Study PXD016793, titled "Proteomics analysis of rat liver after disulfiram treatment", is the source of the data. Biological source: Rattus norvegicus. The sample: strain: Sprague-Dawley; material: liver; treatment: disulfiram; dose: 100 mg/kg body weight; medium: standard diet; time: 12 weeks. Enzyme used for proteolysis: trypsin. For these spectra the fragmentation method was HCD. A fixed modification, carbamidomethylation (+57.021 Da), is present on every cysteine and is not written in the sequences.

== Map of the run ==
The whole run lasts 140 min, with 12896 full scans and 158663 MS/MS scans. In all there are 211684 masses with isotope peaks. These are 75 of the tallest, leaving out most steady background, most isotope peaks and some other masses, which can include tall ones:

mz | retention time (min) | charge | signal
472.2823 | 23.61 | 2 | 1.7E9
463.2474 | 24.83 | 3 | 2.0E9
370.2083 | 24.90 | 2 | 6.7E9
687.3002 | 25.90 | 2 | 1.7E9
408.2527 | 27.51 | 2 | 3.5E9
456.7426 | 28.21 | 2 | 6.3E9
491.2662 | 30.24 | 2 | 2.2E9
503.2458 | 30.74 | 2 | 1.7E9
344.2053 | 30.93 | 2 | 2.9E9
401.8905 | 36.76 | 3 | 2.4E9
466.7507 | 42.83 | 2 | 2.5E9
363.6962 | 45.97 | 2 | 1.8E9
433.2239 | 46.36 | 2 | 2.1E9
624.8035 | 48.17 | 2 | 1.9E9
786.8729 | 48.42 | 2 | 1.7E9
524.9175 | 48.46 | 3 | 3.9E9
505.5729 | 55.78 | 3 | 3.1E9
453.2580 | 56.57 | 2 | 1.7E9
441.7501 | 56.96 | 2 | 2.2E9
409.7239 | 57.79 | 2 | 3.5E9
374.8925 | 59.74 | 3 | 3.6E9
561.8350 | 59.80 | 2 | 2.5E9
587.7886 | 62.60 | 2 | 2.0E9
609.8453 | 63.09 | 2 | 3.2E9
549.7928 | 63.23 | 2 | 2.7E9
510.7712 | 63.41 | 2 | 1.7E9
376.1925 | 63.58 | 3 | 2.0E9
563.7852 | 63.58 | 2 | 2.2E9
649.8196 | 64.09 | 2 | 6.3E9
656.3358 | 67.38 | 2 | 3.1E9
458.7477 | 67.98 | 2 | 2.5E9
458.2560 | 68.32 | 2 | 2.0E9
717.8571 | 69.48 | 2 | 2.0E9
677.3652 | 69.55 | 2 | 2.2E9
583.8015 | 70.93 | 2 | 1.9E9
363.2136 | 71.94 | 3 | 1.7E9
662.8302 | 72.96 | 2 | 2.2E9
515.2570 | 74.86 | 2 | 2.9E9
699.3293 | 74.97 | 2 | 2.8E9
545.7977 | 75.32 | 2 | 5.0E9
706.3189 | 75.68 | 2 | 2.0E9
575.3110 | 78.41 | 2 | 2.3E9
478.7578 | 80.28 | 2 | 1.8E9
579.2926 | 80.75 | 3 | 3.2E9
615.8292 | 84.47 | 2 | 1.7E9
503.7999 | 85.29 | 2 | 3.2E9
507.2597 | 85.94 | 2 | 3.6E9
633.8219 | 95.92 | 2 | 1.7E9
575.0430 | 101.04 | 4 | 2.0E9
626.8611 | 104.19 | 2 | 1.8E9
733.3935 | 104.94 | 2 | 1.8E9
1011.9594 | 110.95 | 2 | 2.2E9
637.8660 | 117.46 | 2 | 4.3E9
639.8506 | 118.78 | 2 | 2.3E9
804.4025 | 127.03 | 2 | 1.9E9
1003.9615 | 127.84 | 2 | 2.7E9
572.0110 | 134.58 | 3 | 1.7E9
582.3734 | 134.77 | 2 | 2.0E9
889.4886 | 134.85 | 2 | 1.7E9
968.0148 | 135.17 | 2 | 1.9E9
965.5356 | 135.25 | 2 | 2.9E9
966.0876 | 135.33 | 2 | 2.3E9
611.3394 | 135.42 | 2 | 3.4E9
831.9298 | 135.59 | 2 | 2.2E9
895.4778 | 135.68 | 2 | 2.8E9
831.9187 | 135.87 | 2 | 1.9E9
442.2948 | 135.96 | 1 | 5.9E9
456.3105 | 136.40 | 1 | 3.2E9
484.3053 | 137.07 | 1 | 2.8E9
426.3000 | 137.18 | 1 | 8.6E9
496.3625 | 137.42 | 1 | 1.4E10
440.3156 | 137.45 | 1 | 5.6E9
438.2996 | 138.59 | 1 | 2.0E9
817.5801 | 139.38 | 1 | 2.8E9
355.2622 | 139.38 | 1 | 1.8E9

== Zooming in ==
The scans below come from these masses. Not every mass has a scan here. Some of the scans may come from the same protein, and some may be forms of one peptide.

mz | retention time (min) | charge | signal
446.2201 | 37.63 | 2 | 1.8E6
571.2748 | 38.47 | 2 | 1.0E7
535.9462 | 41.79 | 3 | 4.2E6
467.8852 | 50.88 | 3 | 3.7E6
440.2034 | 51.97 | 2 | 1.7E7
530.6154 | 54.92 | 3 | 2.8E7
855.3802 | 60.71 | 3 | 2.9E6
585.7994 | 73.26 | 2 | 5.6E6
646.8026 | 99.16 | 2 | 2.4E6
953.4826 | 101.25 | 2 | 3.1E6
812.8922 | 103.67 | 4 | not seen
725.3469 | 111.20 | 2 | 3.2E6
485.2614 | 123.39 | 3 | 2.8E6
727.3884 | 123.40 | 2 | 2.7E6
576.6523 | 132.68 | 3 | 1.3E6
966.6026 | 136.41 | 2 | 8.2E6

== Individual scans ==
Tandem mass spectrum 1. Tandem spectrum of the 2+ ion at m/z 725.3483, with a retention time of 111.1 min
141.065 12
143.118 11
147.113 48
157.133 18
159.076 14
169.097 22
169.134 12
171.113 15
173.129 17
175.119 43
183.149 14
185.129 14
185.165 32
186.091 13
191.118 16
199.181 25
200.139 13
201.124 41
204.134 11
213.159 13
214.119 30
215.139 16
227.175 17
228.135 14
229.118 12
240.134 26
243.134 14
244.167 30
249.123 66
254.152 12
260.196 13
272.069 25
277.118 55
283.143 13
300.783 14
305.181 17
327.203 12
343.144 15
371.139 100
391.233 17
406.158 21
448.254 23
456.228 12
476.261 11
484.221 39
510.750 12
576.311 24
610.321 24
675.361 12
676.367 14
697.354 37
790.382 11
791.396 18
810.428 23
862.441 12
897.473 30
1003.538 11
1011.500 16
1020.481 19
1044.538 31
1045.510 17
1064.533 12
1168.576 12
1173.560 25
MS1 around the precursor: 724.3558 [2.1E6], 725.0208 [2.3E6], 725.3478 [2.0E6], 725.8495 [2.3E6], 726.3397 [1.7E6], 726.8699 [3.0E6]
Proposed sequence: FEEFSLSGTFGTK
Confidence: very high
Source protein: Similar to Vanin-3 (Predicted) (Vnn3, A6JUN4)
Identified fragments: 249.123 a2+, 277.118 b2+, 147.113 y1+, 697.354 y7+, 1044.538 y10+, 897.473 y9+, 1173.560 y11+, 610.321 y6+, 810.428 y8+, 406.158 b3+, 305.181 y3+

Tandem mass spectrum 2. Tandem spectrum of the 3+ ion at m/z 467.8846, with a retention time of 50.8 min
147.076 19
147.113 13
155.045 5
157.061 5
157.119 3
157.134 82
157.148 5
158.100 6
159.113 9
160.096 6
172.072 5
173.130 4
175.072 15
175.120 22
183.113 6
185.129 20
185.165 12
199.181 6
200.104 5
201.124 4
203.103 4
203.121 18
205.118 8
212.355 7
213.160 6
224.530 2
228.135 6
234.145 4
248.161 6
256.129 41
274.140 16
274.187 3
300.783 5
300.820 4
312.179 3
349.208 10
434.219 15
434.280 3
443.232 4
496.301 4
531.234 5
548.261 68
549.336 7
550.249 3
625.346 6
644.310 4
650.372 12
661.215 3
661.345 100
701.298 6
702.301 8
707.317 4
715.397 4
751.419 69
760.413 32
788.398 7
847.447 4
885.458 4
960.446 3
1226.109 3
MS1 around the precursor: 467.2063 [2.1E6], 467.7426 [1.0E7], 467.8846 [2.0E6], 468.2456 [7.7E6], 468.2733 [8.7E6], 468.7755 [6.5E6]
Proposed sequence: GNEDTPYEAIHR
Confidence: high
Source protein: Hydroxy-delta-5-steroid dehydrogenase, 3 beta- and steroid delta-isomerase 7 (Hsd3b7, A0ABK0L1L7)
Identified fragments: 175.120 y1+, 788.398 y6+, 625.346 y5+, 172.072 b2+, 155.045 b2-NH3+, 885.458 y7+, 496.301 y4+, 443.232 y7++, 312.179 y2+

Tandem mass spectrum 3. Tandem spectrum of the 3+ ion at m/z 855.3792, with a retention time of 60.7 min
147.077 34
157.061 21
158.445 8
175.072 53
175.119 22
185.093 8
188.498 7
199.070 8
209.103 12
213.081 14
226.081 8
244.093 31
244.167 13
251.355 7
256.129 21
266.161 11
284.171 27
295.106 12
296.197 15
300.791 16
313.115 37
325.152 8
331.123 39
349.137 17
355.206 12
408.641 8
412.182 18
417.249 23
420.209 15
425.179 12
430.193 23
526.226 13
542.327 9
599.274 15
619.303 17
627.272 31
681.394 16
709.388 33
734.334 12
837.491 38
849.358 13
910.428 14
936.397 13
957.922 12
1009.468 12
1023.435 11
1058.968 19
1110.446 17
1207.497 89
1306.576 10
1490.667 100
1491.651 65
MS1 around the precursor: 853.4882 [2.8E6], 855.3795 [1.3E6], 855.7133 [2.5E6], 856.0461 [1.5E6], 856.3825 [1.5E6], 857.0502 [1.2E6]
Proposed sequence: SSSSVTTSEAHPSVPSSSDDSDLER
Confidence: very high
Source protein: Vasodilator-stimulated phosphoprotein (Vasp, F7EWC1)
Identified fragments: 1490.667 y14+, 1207.497 y11+, 175.072 b2+, 331.123 b4-H2O+, 147.077 a2+, 244.093 b3-H2O+, 430.193 b5-H2O+, 417.249 y3+, 175.119 y1+, 157.061 b2-H2O+, 1058.968 y20++, 619.303 y5+, 1110.446 y10+, 349.137 b4+, 849.358 y7+, 936.397 y8+, 425.179 y7++, 209.103 internal-AH, 734.334 y6+, 957.922 y18++, 1023.435 y9+, 1306.576 y12+, 185.093 internal-PS

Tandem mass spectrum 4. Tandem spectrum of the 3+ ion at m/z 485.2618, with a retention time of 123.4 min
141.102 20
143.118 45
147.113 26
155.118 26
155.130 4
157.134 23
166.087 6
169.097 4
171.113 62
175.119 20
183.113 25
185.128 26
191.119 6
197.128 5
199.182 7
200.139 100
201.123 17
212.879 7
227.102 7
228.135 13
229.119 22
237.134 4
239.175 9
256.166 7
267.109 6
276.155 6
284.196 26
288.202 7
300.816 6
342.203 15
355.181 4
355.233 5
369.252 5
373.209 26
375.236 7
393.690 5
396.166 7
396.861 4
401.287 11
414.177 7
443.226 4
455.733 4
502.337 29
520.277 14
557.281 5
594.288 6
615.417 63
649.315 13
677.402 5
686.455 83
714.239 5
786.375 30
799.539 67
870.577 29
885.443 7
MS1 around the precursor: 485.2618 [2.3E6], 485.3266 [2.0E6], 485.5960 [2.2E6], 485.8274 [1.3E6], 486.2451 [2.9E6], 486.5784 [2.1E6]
Proposed sequence: NILDLVHEFPEK
Confidence: very high
Source protein: Oxidoreductase NAD-binding domain-containing protein 1 (Oxnad1, A6KFX2)
Identified fragments: 200.139 a2+, 786.375 y6+, 373.209 y3+, 147.113 y1+, 342.203 internal-ILD, 520.277 y4+, 228.135 b2+, 649.315 y5+, 414.177 internal-HEF, 396.166 internal-HEF-H2O, 885.443 y7+, 276.155 y2+, 557.281 y9++, 393.690 y6++, 443.226 y7++
Apparently also in the isolation window: VAIALTLLR (2+), giving 171.113 b2+, 175.119 y1+, 284.196 b3+, 288.202 y2+, 355.233 b4+, 401.287 y3+, 502.337 y4+, 615.417 y5+, 686.455 y6+, 799.539 y7+, 870.577 y8+

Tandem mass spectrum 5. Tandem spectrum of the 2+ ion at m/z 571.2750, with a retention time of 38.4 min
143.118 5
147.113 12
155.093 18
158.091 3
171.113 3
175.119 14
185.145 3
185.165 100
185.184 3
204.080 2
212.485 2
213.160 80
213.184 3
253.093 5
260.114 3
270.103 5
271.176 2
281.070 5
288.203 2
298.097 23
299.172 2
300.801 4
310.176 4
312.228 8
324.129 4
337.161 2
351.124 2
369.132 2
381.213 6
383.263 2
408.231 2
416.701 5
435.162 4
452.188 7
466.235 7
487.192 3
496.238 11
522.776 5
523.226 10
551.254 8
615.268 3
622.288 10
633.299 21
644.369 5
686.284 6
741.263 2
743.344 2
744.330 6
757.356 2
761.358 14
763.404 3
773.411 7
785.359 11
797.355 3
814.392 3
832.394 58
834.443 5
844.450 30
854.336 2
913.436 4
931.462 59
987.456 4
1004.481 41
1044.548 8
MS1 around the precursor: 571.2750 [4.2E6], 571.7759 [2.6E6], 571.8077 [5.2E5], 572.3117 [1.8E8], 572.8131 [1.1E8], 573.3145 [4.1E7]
Proposed sequence: HCAENEILR
Confidence: very high
Source protein: Nicotinamide N-methyltransferase (Nnmt, A0ABK0M0V0)
Identified fragments: 1004.481 y8+, 844.450 y7+, 298.097 b2+, 175.119 y1+, 773.411 y6+, 644.369 y5+, 270.103 a2+, 987.456 y8-NH3+, 158.091 y1-NH3+, 271.176 y2-NH3+, 351.124 b3-H2O+, 369.132 b3+, 854.336 b7+, 741.263 b6+, 288.203 y2+

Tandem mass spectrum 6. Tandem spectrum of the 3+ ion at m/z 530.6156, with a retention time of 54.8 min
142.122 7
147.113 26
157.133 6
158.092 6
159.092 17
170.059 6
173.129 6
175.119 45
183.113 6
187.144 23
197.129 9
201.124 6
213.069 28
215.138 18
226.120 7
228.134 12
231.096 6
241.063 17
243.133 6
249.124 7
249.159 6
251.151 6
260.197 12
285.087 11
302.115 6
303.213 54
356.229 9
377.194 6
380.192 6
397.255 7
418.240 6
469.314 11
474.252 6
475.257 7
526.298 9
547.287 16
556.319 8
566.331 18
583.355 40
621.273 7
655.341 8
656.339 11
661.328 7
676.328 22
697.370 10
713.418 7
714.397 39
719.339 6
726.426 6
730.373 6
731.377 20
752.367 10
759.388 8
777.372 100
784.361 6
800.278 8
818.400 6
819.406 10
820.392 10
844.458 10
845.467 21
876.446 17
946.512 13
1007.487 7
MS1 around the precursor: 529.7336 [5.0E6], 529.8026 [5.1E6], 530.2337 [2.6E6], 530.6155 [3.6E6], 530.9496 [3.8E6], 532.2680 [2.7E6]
Proposed sequence: KGVAINMVTEEDKR
Confidence: very high
Source protein: RNA helicase (Eif4a1, F7F7A6)
Identified fragments: 777.372 y6+, 303.213 y2+, 175.119 y1+, 583.355 b6+, 714.397 b7+, 676.328 y5+, 731.377 y13++, 566.331 b6-NH3+, 876.446 y7+, 547.287 y4+, 228.134 internal-IN, 469.314 b5+, 697.370 b7-NH3+, 356.229 b4+, 1007.487 y8+, 231.096 internal-TE, 173.129 internal-VT-CO, 201.124 internal-VT, 418.240 y3+, 158.092 y1-NH3+, 380.192 y6-H2O++, 183.113 internal-VT-H2O

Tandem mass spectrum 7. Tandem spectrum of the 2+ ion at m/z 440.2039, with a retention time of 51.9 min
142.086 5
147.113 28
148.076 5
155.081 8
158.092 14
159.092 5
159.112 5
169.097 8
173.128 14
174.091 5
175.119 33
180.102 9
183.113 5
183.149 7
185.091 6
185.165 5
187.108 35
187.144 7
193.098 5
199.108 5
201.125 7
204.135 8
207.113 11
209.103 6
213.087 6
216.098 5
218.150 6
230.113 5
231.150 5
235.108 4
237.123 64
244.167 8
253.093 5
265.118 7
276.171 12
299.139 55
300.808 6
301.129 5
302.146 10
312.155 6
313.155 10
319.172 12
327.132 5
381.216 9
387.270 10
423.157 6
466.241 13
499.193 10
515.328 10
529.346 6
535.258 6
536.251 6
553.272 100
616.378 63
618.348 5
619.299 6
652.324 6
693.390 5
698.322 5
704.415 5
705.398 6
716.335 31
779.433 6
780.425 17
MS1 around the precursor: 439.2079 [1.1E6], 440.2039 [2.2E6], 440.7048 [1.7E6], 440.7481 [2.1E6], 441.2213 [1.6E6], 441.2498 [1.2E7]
Proposed sequence: YYSFGSR
Confidence: very high
Source protein: Nicotinamide N-methyltransferase (Nnmt, A0ABK0M0V0)
Identified fragments: 553.272 y5+, 299.139 a2+, 175.119 y1+, 716.335 y6+, 158.092 y1-NH3+, 466.241 y4+, 319.172 y3+, 302.146 y3-NH3+, 536.251 y5-NH3+, 535.258 y5-H2O+, 698.322 y6-H2O+, 327.132 b2+

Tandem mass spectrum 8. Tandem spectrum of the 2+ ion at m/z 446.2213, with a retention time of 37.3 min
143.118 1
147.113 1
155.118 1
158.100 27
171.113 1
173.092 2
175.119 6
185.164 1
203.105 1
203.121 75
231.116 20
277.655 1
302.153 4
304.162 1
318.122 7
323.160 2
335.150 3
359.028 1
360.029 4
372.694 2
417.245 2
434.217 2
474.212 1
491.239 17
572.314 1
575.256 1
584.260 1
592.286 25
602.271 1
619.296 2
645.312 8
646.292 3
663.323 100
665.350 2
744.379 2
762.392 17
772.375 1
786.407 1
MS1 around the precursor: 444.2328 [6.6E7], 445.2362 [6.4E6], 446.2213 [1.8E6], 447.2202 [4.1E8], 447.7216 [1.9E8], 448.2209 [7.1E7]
Proposed sequence: EVATCVGR
Confidence: high
Identified fragments: 663.323 y6+, 592.286 y5+, 491.239 y4+, 762.392 y7+, 645.312 y6-H2O+, 175.119 y1+, 646.292 y6-NH3+, 323.160 y6-H2O++, 744.379 y7-H2O+, 173.092 internal-AT, 372.694 y7-H2O++, 474.212 y4-NH3+, 143.118 internal-VA-CO, 575.256 y5-NH3+, 171.113 internal-VA

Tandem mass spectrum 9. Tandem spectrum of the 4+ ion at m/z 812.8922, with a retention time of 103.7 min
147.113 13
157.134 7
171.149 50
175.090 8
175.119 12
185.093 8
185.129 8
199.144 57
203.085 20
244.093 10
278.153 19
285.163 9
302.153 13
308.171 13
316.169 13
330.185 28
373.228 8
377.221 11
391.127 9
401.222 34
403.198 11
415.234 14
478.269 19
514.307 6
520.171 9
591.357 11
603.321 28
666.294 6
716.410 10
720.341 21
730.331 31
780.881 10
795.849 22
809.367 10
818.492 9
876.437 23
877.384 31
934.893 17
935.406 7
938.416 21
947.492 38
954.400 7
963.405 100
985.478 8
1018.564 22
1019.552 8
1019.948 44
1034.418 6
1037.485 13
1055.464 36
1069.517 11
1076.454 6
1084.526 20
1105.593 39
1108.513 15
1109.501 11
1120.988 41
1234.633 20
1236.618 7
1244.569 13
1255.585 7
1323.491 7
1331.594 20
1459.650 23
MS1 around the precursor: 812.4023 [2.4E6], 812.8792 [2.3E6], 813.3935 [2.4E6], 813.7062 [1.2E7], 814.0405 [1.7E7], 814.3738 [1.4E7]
Proposed sequence: LAQQIQKVVMALGDYMGASCHACIGGTNVR
Confidence: high
Source protein: RNA helicase (Eif4a1, F7F7A6)
Identified fragments: 963.405 y18++, 199.144 internal-VV, 171.149 internal-VV-CO, 1019.948 y19++, 1120.988 y21++, 1055.464 y20++, 401.222 internal-VVMA, 730.331 y14++, 877.384 y16++, 330.185 internal-VVM, 603.321 y6+, 876.437 y8+, 1459.650 y14+, 795.849 y15++, 1331.594 y12+, 1084.526 y10+, 203.085 internal-MA, 934.893 y17++, 415.234 internal-VMAL, 1244.569 y11+, 316.169 internal-MAL, 302.153 internal-VMA, 175.119 y1+, 716.410 y7+, 185.129 b2+, 175.090 internal-MA-CO, 954.400 y18-H2O++, 157.134 a2+, 666.294 y12++

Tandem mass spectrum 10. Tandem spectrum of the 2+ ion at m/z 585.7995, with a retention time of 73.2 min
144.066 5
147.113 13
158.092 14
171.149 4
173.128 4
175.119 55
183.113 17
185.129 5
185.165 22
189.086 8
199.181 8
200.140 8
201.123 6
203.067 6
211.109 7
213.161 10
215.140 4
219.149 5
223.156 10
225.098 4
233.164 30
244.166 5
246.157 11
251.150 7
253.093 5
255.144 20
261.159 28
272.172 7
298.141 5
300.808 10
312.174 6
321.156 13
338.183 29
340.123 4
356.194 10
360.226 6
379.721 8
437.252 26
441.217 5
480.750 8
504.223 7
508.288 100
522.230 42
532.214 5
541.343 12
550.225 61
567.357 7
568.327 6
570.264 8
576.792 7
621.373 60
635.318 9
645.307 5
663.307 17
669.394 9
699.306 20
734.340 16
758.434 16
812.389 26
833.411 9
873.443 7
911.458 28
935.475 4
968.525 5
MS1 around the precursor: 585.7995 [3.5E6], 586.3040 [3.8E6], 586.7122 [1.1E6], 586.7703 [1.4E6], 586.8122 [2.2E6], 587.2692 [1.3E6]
Proposed sequence: [-17.0265]-QVSDHIAVYR
Confidence: very high
Source protein: Selenoprotein P (Selenop, P25236)
Identified fragments: 508.288 y4+, 550.225 b5+, 621.373 y5+, 175.119 y1+, 522.230 a5+, 338.183 y2+, 437.252 y3+, 183.113 a2+, 663.307 b6+, 734.340 b7+, 758.434 y6+, 158.092 y1-NH3+, 321.156 y2-NH3+, 223.156 internal-HI-CO, 833.411 b8+, 635.318 a6+, 379.721 y6++, 480.750 y8++, 251.150 internal-HI, 576.792 precursor-H2O++, 211.109 b2+, 203.067 internal-SD, 253.093 internal-DH, 298.141 b3+, 645.307 b6-H2O+, 532.214 b5-H2O+, 185.129 internal-IA, 225.098 internal-DH-CO, 340.123 internal-SDH
Apparently also in the isolation window: LFVLEEEHR (2+), giving 261.159 b2+, 360.226 b3+, 570.264 y4+, 699.306 y5+, 812.389 y6+, 911.458 y7+

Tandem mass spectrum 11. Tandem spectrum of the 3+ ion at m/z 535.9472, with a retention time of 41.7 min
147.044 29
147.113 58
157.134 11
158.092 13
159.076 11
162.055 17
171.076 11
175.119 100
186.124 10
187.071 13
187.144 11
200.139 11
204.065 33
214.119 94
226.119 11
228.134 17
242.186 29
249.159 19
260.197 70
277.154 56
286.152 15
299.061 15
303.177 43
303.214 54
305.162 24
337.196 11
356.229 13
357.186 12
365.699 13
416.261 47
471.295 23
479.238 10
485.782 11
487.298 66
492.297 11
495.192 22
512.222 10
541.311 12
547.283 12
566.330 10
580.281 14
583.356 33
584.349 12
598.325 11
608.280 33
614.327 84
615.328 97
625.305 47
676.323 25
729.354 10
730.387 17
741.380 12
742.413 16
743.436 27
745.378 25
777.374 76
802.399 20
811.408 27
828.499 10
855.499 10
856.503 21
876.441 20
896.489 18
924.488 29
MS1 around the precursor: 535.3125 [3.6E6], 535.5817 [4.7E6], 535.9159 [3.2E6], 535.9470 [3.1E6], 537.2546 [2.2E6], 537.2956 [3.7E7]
Relative to scan 6, the neutral mass is about 15.99 Da heavier. Recurring here: that scan's b4+, b6+, y1+, y2+, y4+, y5+, y6+ and y7+. Moved by the same mass: that scan's b7+ to 730.387.
Proposed sequence: KGVAINM[+15.9949]VTEEDKR
Confidence: very high
Source protein: RNA helicase (Eif4a1, F7F7A6)
Identified fragments: 175.119 y1+, 777.374 y6+, 303.214 y2+, 583.356 b6+, 676.323 y5+, 876.441 y7+, 228.134 internal-GVA, 730.387 b7+, 158.092 y1-NH3+, 365.699 b7++, 356.229 b4+, 547.283 y4+, 357.186 b7-NH3++, 566.330 b6-NH3+, 186.124 b2+

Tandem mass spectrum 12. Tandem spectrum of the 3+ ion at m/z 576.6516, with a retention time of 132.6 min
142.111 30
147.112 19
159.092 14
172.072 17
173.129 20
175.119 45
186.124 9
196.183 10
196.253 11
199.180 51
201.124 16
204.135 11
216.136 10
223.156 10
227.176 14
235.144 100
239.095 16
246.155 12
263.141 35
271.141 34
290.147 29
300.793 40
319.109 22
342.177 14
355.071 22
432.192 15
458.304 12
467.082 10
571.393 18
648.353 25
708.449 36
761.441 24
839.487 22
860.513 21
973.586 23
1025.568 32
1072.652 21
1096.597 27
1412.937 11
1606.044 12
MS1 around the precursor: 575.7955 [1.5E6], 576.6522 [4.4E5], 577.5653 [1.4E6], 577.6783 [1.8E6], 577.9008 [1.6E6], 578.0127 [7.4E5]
Proposed sequence: VYVGNVAWMHILVAR
Confidence: very high
Source protein: Hydroxy-delta-5-steroid dehydrogenase, 3 beta- and steroid delta-isomerase 7 (Hsd3b7, A0ABK0L1L7)
Identified fragments: 235.144 a2+, 175.119 y1+, 708.449 y6+, 263.141 b2+, 271.141 internal-VGN, 1025.568 y8+, 1096.597 y9+, 839.487 y7+, 571.393 y5+, 159.092 immonium W, 342.177 internal-GNVA, 458.304 y4+, 246.155 y2+
Apparently also in the isolation window: LLGNM[+15.9949]IVIVLGHHLGK (3+), giving 147.112 y1+, 204.135 y2+, 227.176 b2+, 648.353 y6+, 761.441 y7+, 860.513 y8+, 973.586 y9+, 1072.652 y10+

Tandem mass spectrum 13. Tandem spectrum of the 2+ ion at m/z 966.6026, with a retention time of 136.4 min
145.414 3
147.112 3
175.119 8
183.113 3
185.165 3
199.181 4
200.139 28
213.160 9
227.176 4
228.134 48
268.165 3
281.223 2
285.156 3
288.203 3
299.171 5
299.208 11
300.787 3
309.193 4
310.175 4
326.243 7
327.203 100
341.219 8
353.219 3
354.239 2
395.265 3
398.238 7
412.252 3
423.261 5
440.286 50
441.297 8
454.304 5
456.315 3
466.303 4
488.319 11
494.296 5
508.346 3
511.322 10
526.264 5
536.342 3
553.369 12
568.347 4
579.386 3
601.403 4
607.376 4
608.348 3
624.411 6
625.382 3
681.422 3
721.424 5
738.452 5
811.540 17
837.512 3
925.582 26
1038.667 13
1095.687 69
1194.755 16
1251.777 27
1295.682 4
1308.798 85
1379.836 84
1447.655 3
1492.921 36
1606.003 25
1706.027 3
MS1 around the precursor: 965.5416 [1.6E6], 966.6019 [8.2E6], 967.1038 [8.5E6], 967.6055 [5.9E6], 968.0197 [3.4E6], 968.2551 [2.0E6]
Proposed sequence: NLVLIAGGVGINPLLSILR
Confidence: very high
Source protein: Oxidoreductase NAD-binding domain-containing protein 1 (Oxnad1, A6KFX2)
Identified fragments: 327.203 b3+, 1308.798 y13+, 1379.836 y14+, 1095.687 y10+, 440.286 b4+, 228.134 b2+, 1492.921 y15+, 200.139 a2+, 1251.777 y12+, 925.582 y8+, 1606.003 y16+, 811.540 y7+, 1194.755 y11+, 1038.667 y9+, 553.369 b5+, 488.319 y4+, 299.208 a3+, 511.322 y9-NH3++, 213.160 internal-LV, 175.119 y1+, 326.243 internal-LVL, 624.411 b6+, 738.452 b8+, 299.171 internal-IAGG, 721.424 b8-NH3+, 423.261 b4-NH3+, 310.175 b3-NH3+, 227.176 internal-LI, 199.181 internal-LI-CO, 607.376 b6-NH3+, 309.193 b3-H2O+, 601.403 y5+, 837.512 b9+, 288.203 y2+, 185.165 internal-LV-CO, 681.422 b7+, 536.342 b5-NH3+, 285.156 internal-GIN

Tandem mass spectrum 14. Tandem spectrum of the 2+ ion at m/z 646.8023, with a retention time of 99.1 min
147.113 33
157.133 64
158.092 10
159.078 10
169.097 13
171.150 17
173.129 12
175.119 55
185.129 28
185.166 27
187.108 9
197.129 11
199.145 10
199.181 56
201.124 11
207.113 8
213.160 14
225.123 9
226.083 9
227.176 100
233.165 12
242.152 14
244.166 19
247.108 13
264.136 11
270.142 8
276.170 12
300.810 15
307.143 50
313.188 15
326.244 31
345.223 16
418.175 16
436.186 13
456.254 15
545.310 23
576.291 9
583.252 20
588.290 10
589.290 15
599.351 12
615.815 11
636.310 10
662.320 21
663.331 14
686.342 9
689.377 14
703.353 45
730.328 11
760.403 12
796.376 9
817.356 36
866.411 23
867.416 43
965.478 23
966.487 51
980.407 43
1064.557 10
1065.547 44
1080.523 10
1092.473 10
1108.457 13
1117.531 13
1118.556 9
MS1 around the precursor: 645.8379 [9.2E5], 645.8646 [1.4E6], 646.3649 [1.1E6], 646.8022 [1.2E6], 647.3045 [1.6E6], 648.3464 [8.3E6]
Proposed sequence: ALQYSFFECK
Confidence: very high
Source protein: Cytochrome c oxidase assembly factor 5 (Coa5, A0ABK0LRY3)
Identified fragments: 157.133 a2+, 307.143 y2+, 980.407 y7+, 817.356 y6+, 147.113 y1+, 185.129 b2+, 583.252 y4+, 418.175 y3-H2O+, 313.188 b3+, 1108.457 y8+, 436.186 y3+, 730.328 y5+

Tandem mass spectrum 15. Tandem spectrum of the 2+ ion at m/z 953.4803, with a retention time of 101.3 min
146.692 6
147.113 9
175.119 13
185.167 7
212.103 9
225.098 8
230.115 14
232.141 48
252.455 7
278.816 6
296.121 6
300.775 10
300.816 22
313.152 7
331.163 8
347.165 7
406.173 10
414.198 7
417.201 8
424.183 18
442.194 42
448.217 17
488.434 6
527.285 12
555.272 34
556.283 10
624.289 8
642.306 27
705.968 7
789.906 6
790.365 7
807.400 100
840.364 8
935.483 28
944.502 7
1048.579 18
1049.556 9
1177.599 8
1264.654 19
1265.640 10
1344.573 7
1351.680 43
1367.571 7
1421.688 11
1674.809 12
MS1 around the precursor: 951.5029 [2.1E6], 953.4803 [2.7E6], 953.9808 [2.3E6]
Proposed sequence: [-17.0265]-QTTQISSELKPYVTDGR
Confidence: very high
Source protein: Oxidoreductase NAD-binding domain-containing protein 1 (Oxnad1, A6KFX2)
Identified fragments: 807.400 y7+, 232.141 y2+, 1351.680 y12+, 442.194 b4+, 555.272 b5+, 935.483 y8+, 642.306 b6+, 1264.654 y11+, 1048.579 y9+, 424.183 b4-H2O+, 448.217 y4+, 230.115 internal-TQ, 175.119 y1+, 1674.809 b15+, 527.285 a5+, 212.103 internal-TQ-H2O, 1177.599 y10+, 840.364 b8-H2O+, 624.289 b6-H2O+, 331.163 internal-TTQ, 417.201 internal-ISSE, 313.152 internal-TTQ-H2O, 347.165 y3+, 414.198 a4+, 790.365 y7-NH3+, 296.121 b3-H2O+

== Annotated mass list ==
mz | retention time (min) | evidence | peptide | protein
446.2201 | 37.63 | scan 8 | EVATCVGR | -
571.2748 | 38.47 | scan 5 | HCAENEILR | Nnmt
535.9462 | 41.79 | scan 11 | KGVAINM[+15.9949]VTEEDKR | Eif4a1
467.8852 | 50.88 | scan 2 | GNEDTPYEAIHR | Hsd3b7
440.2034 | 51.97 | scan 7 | YYSFGSR | Nnmt
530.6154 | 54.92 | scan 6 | KGVAINMVTEEDKR | Eif4a1
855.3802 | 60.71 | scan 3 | SSSSVTTSEAHPSVPSSSDDSDLER | Vasp
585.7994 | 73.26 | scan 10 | [-17.0265]-QVSDHIAVYR | Selenop
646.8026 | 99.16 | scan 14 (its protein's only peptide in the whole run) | ALQYSFFECK | Coa5 (rests on one peptide)
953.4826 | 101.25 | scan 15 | [-17.0265]-QTTQISSELKPYVTDGR | Oxnad1
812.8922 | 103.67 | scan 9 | LAQQIQKVVMALGDYMGASCHACIGGTNVR | Eif4a1
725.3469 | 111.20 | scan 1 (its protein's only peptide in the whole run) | FEEFSLSGTFGTK | Vnn3 (rests on one peptide)
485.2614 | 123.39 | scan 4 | NILDLVHEFPEK | Oxnad1
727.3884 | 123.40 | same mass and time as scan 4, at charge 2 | NILDLVHEFPEK | Oxnad1
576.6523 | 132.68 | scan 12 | VYVGNVAWMHILVAR | Hsd3b7
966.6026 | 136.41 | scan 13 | NLVLIAGGVGINPLLSILR | Oxnad1

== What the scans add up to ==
- Scans 2 and 12: 2 peptides of Hydroxy-delta-5-steroid dehydrogenase, 3 beta- and steroid delta-isomerase 7 (Hsd3b7, A0ABK0L1L7). These scans cover residues 145-156 and 229-243 of its 369 residues.
- Scans 4, 13 and 15: 3 peptides of Oxidoreductase NAD-binding domain-containing protein 1 (Oxnad1, A6KFX2). These scans cover residues 193-211, 249-260 and 270-286 of its 334 residues.
- Scans 5 and 7: 2 peptides of Nicotinamide N-methyltransferase (Nnmt, A0ABK0M0V0). These scans cover residues 24-39 of its 289 residues.
- Scans 6, 9 and 11: 2 peptides of RNA helicase (Eif4a1, F7F7A6). These scans cover residues 117-146 and 374-387 of its 411 residues.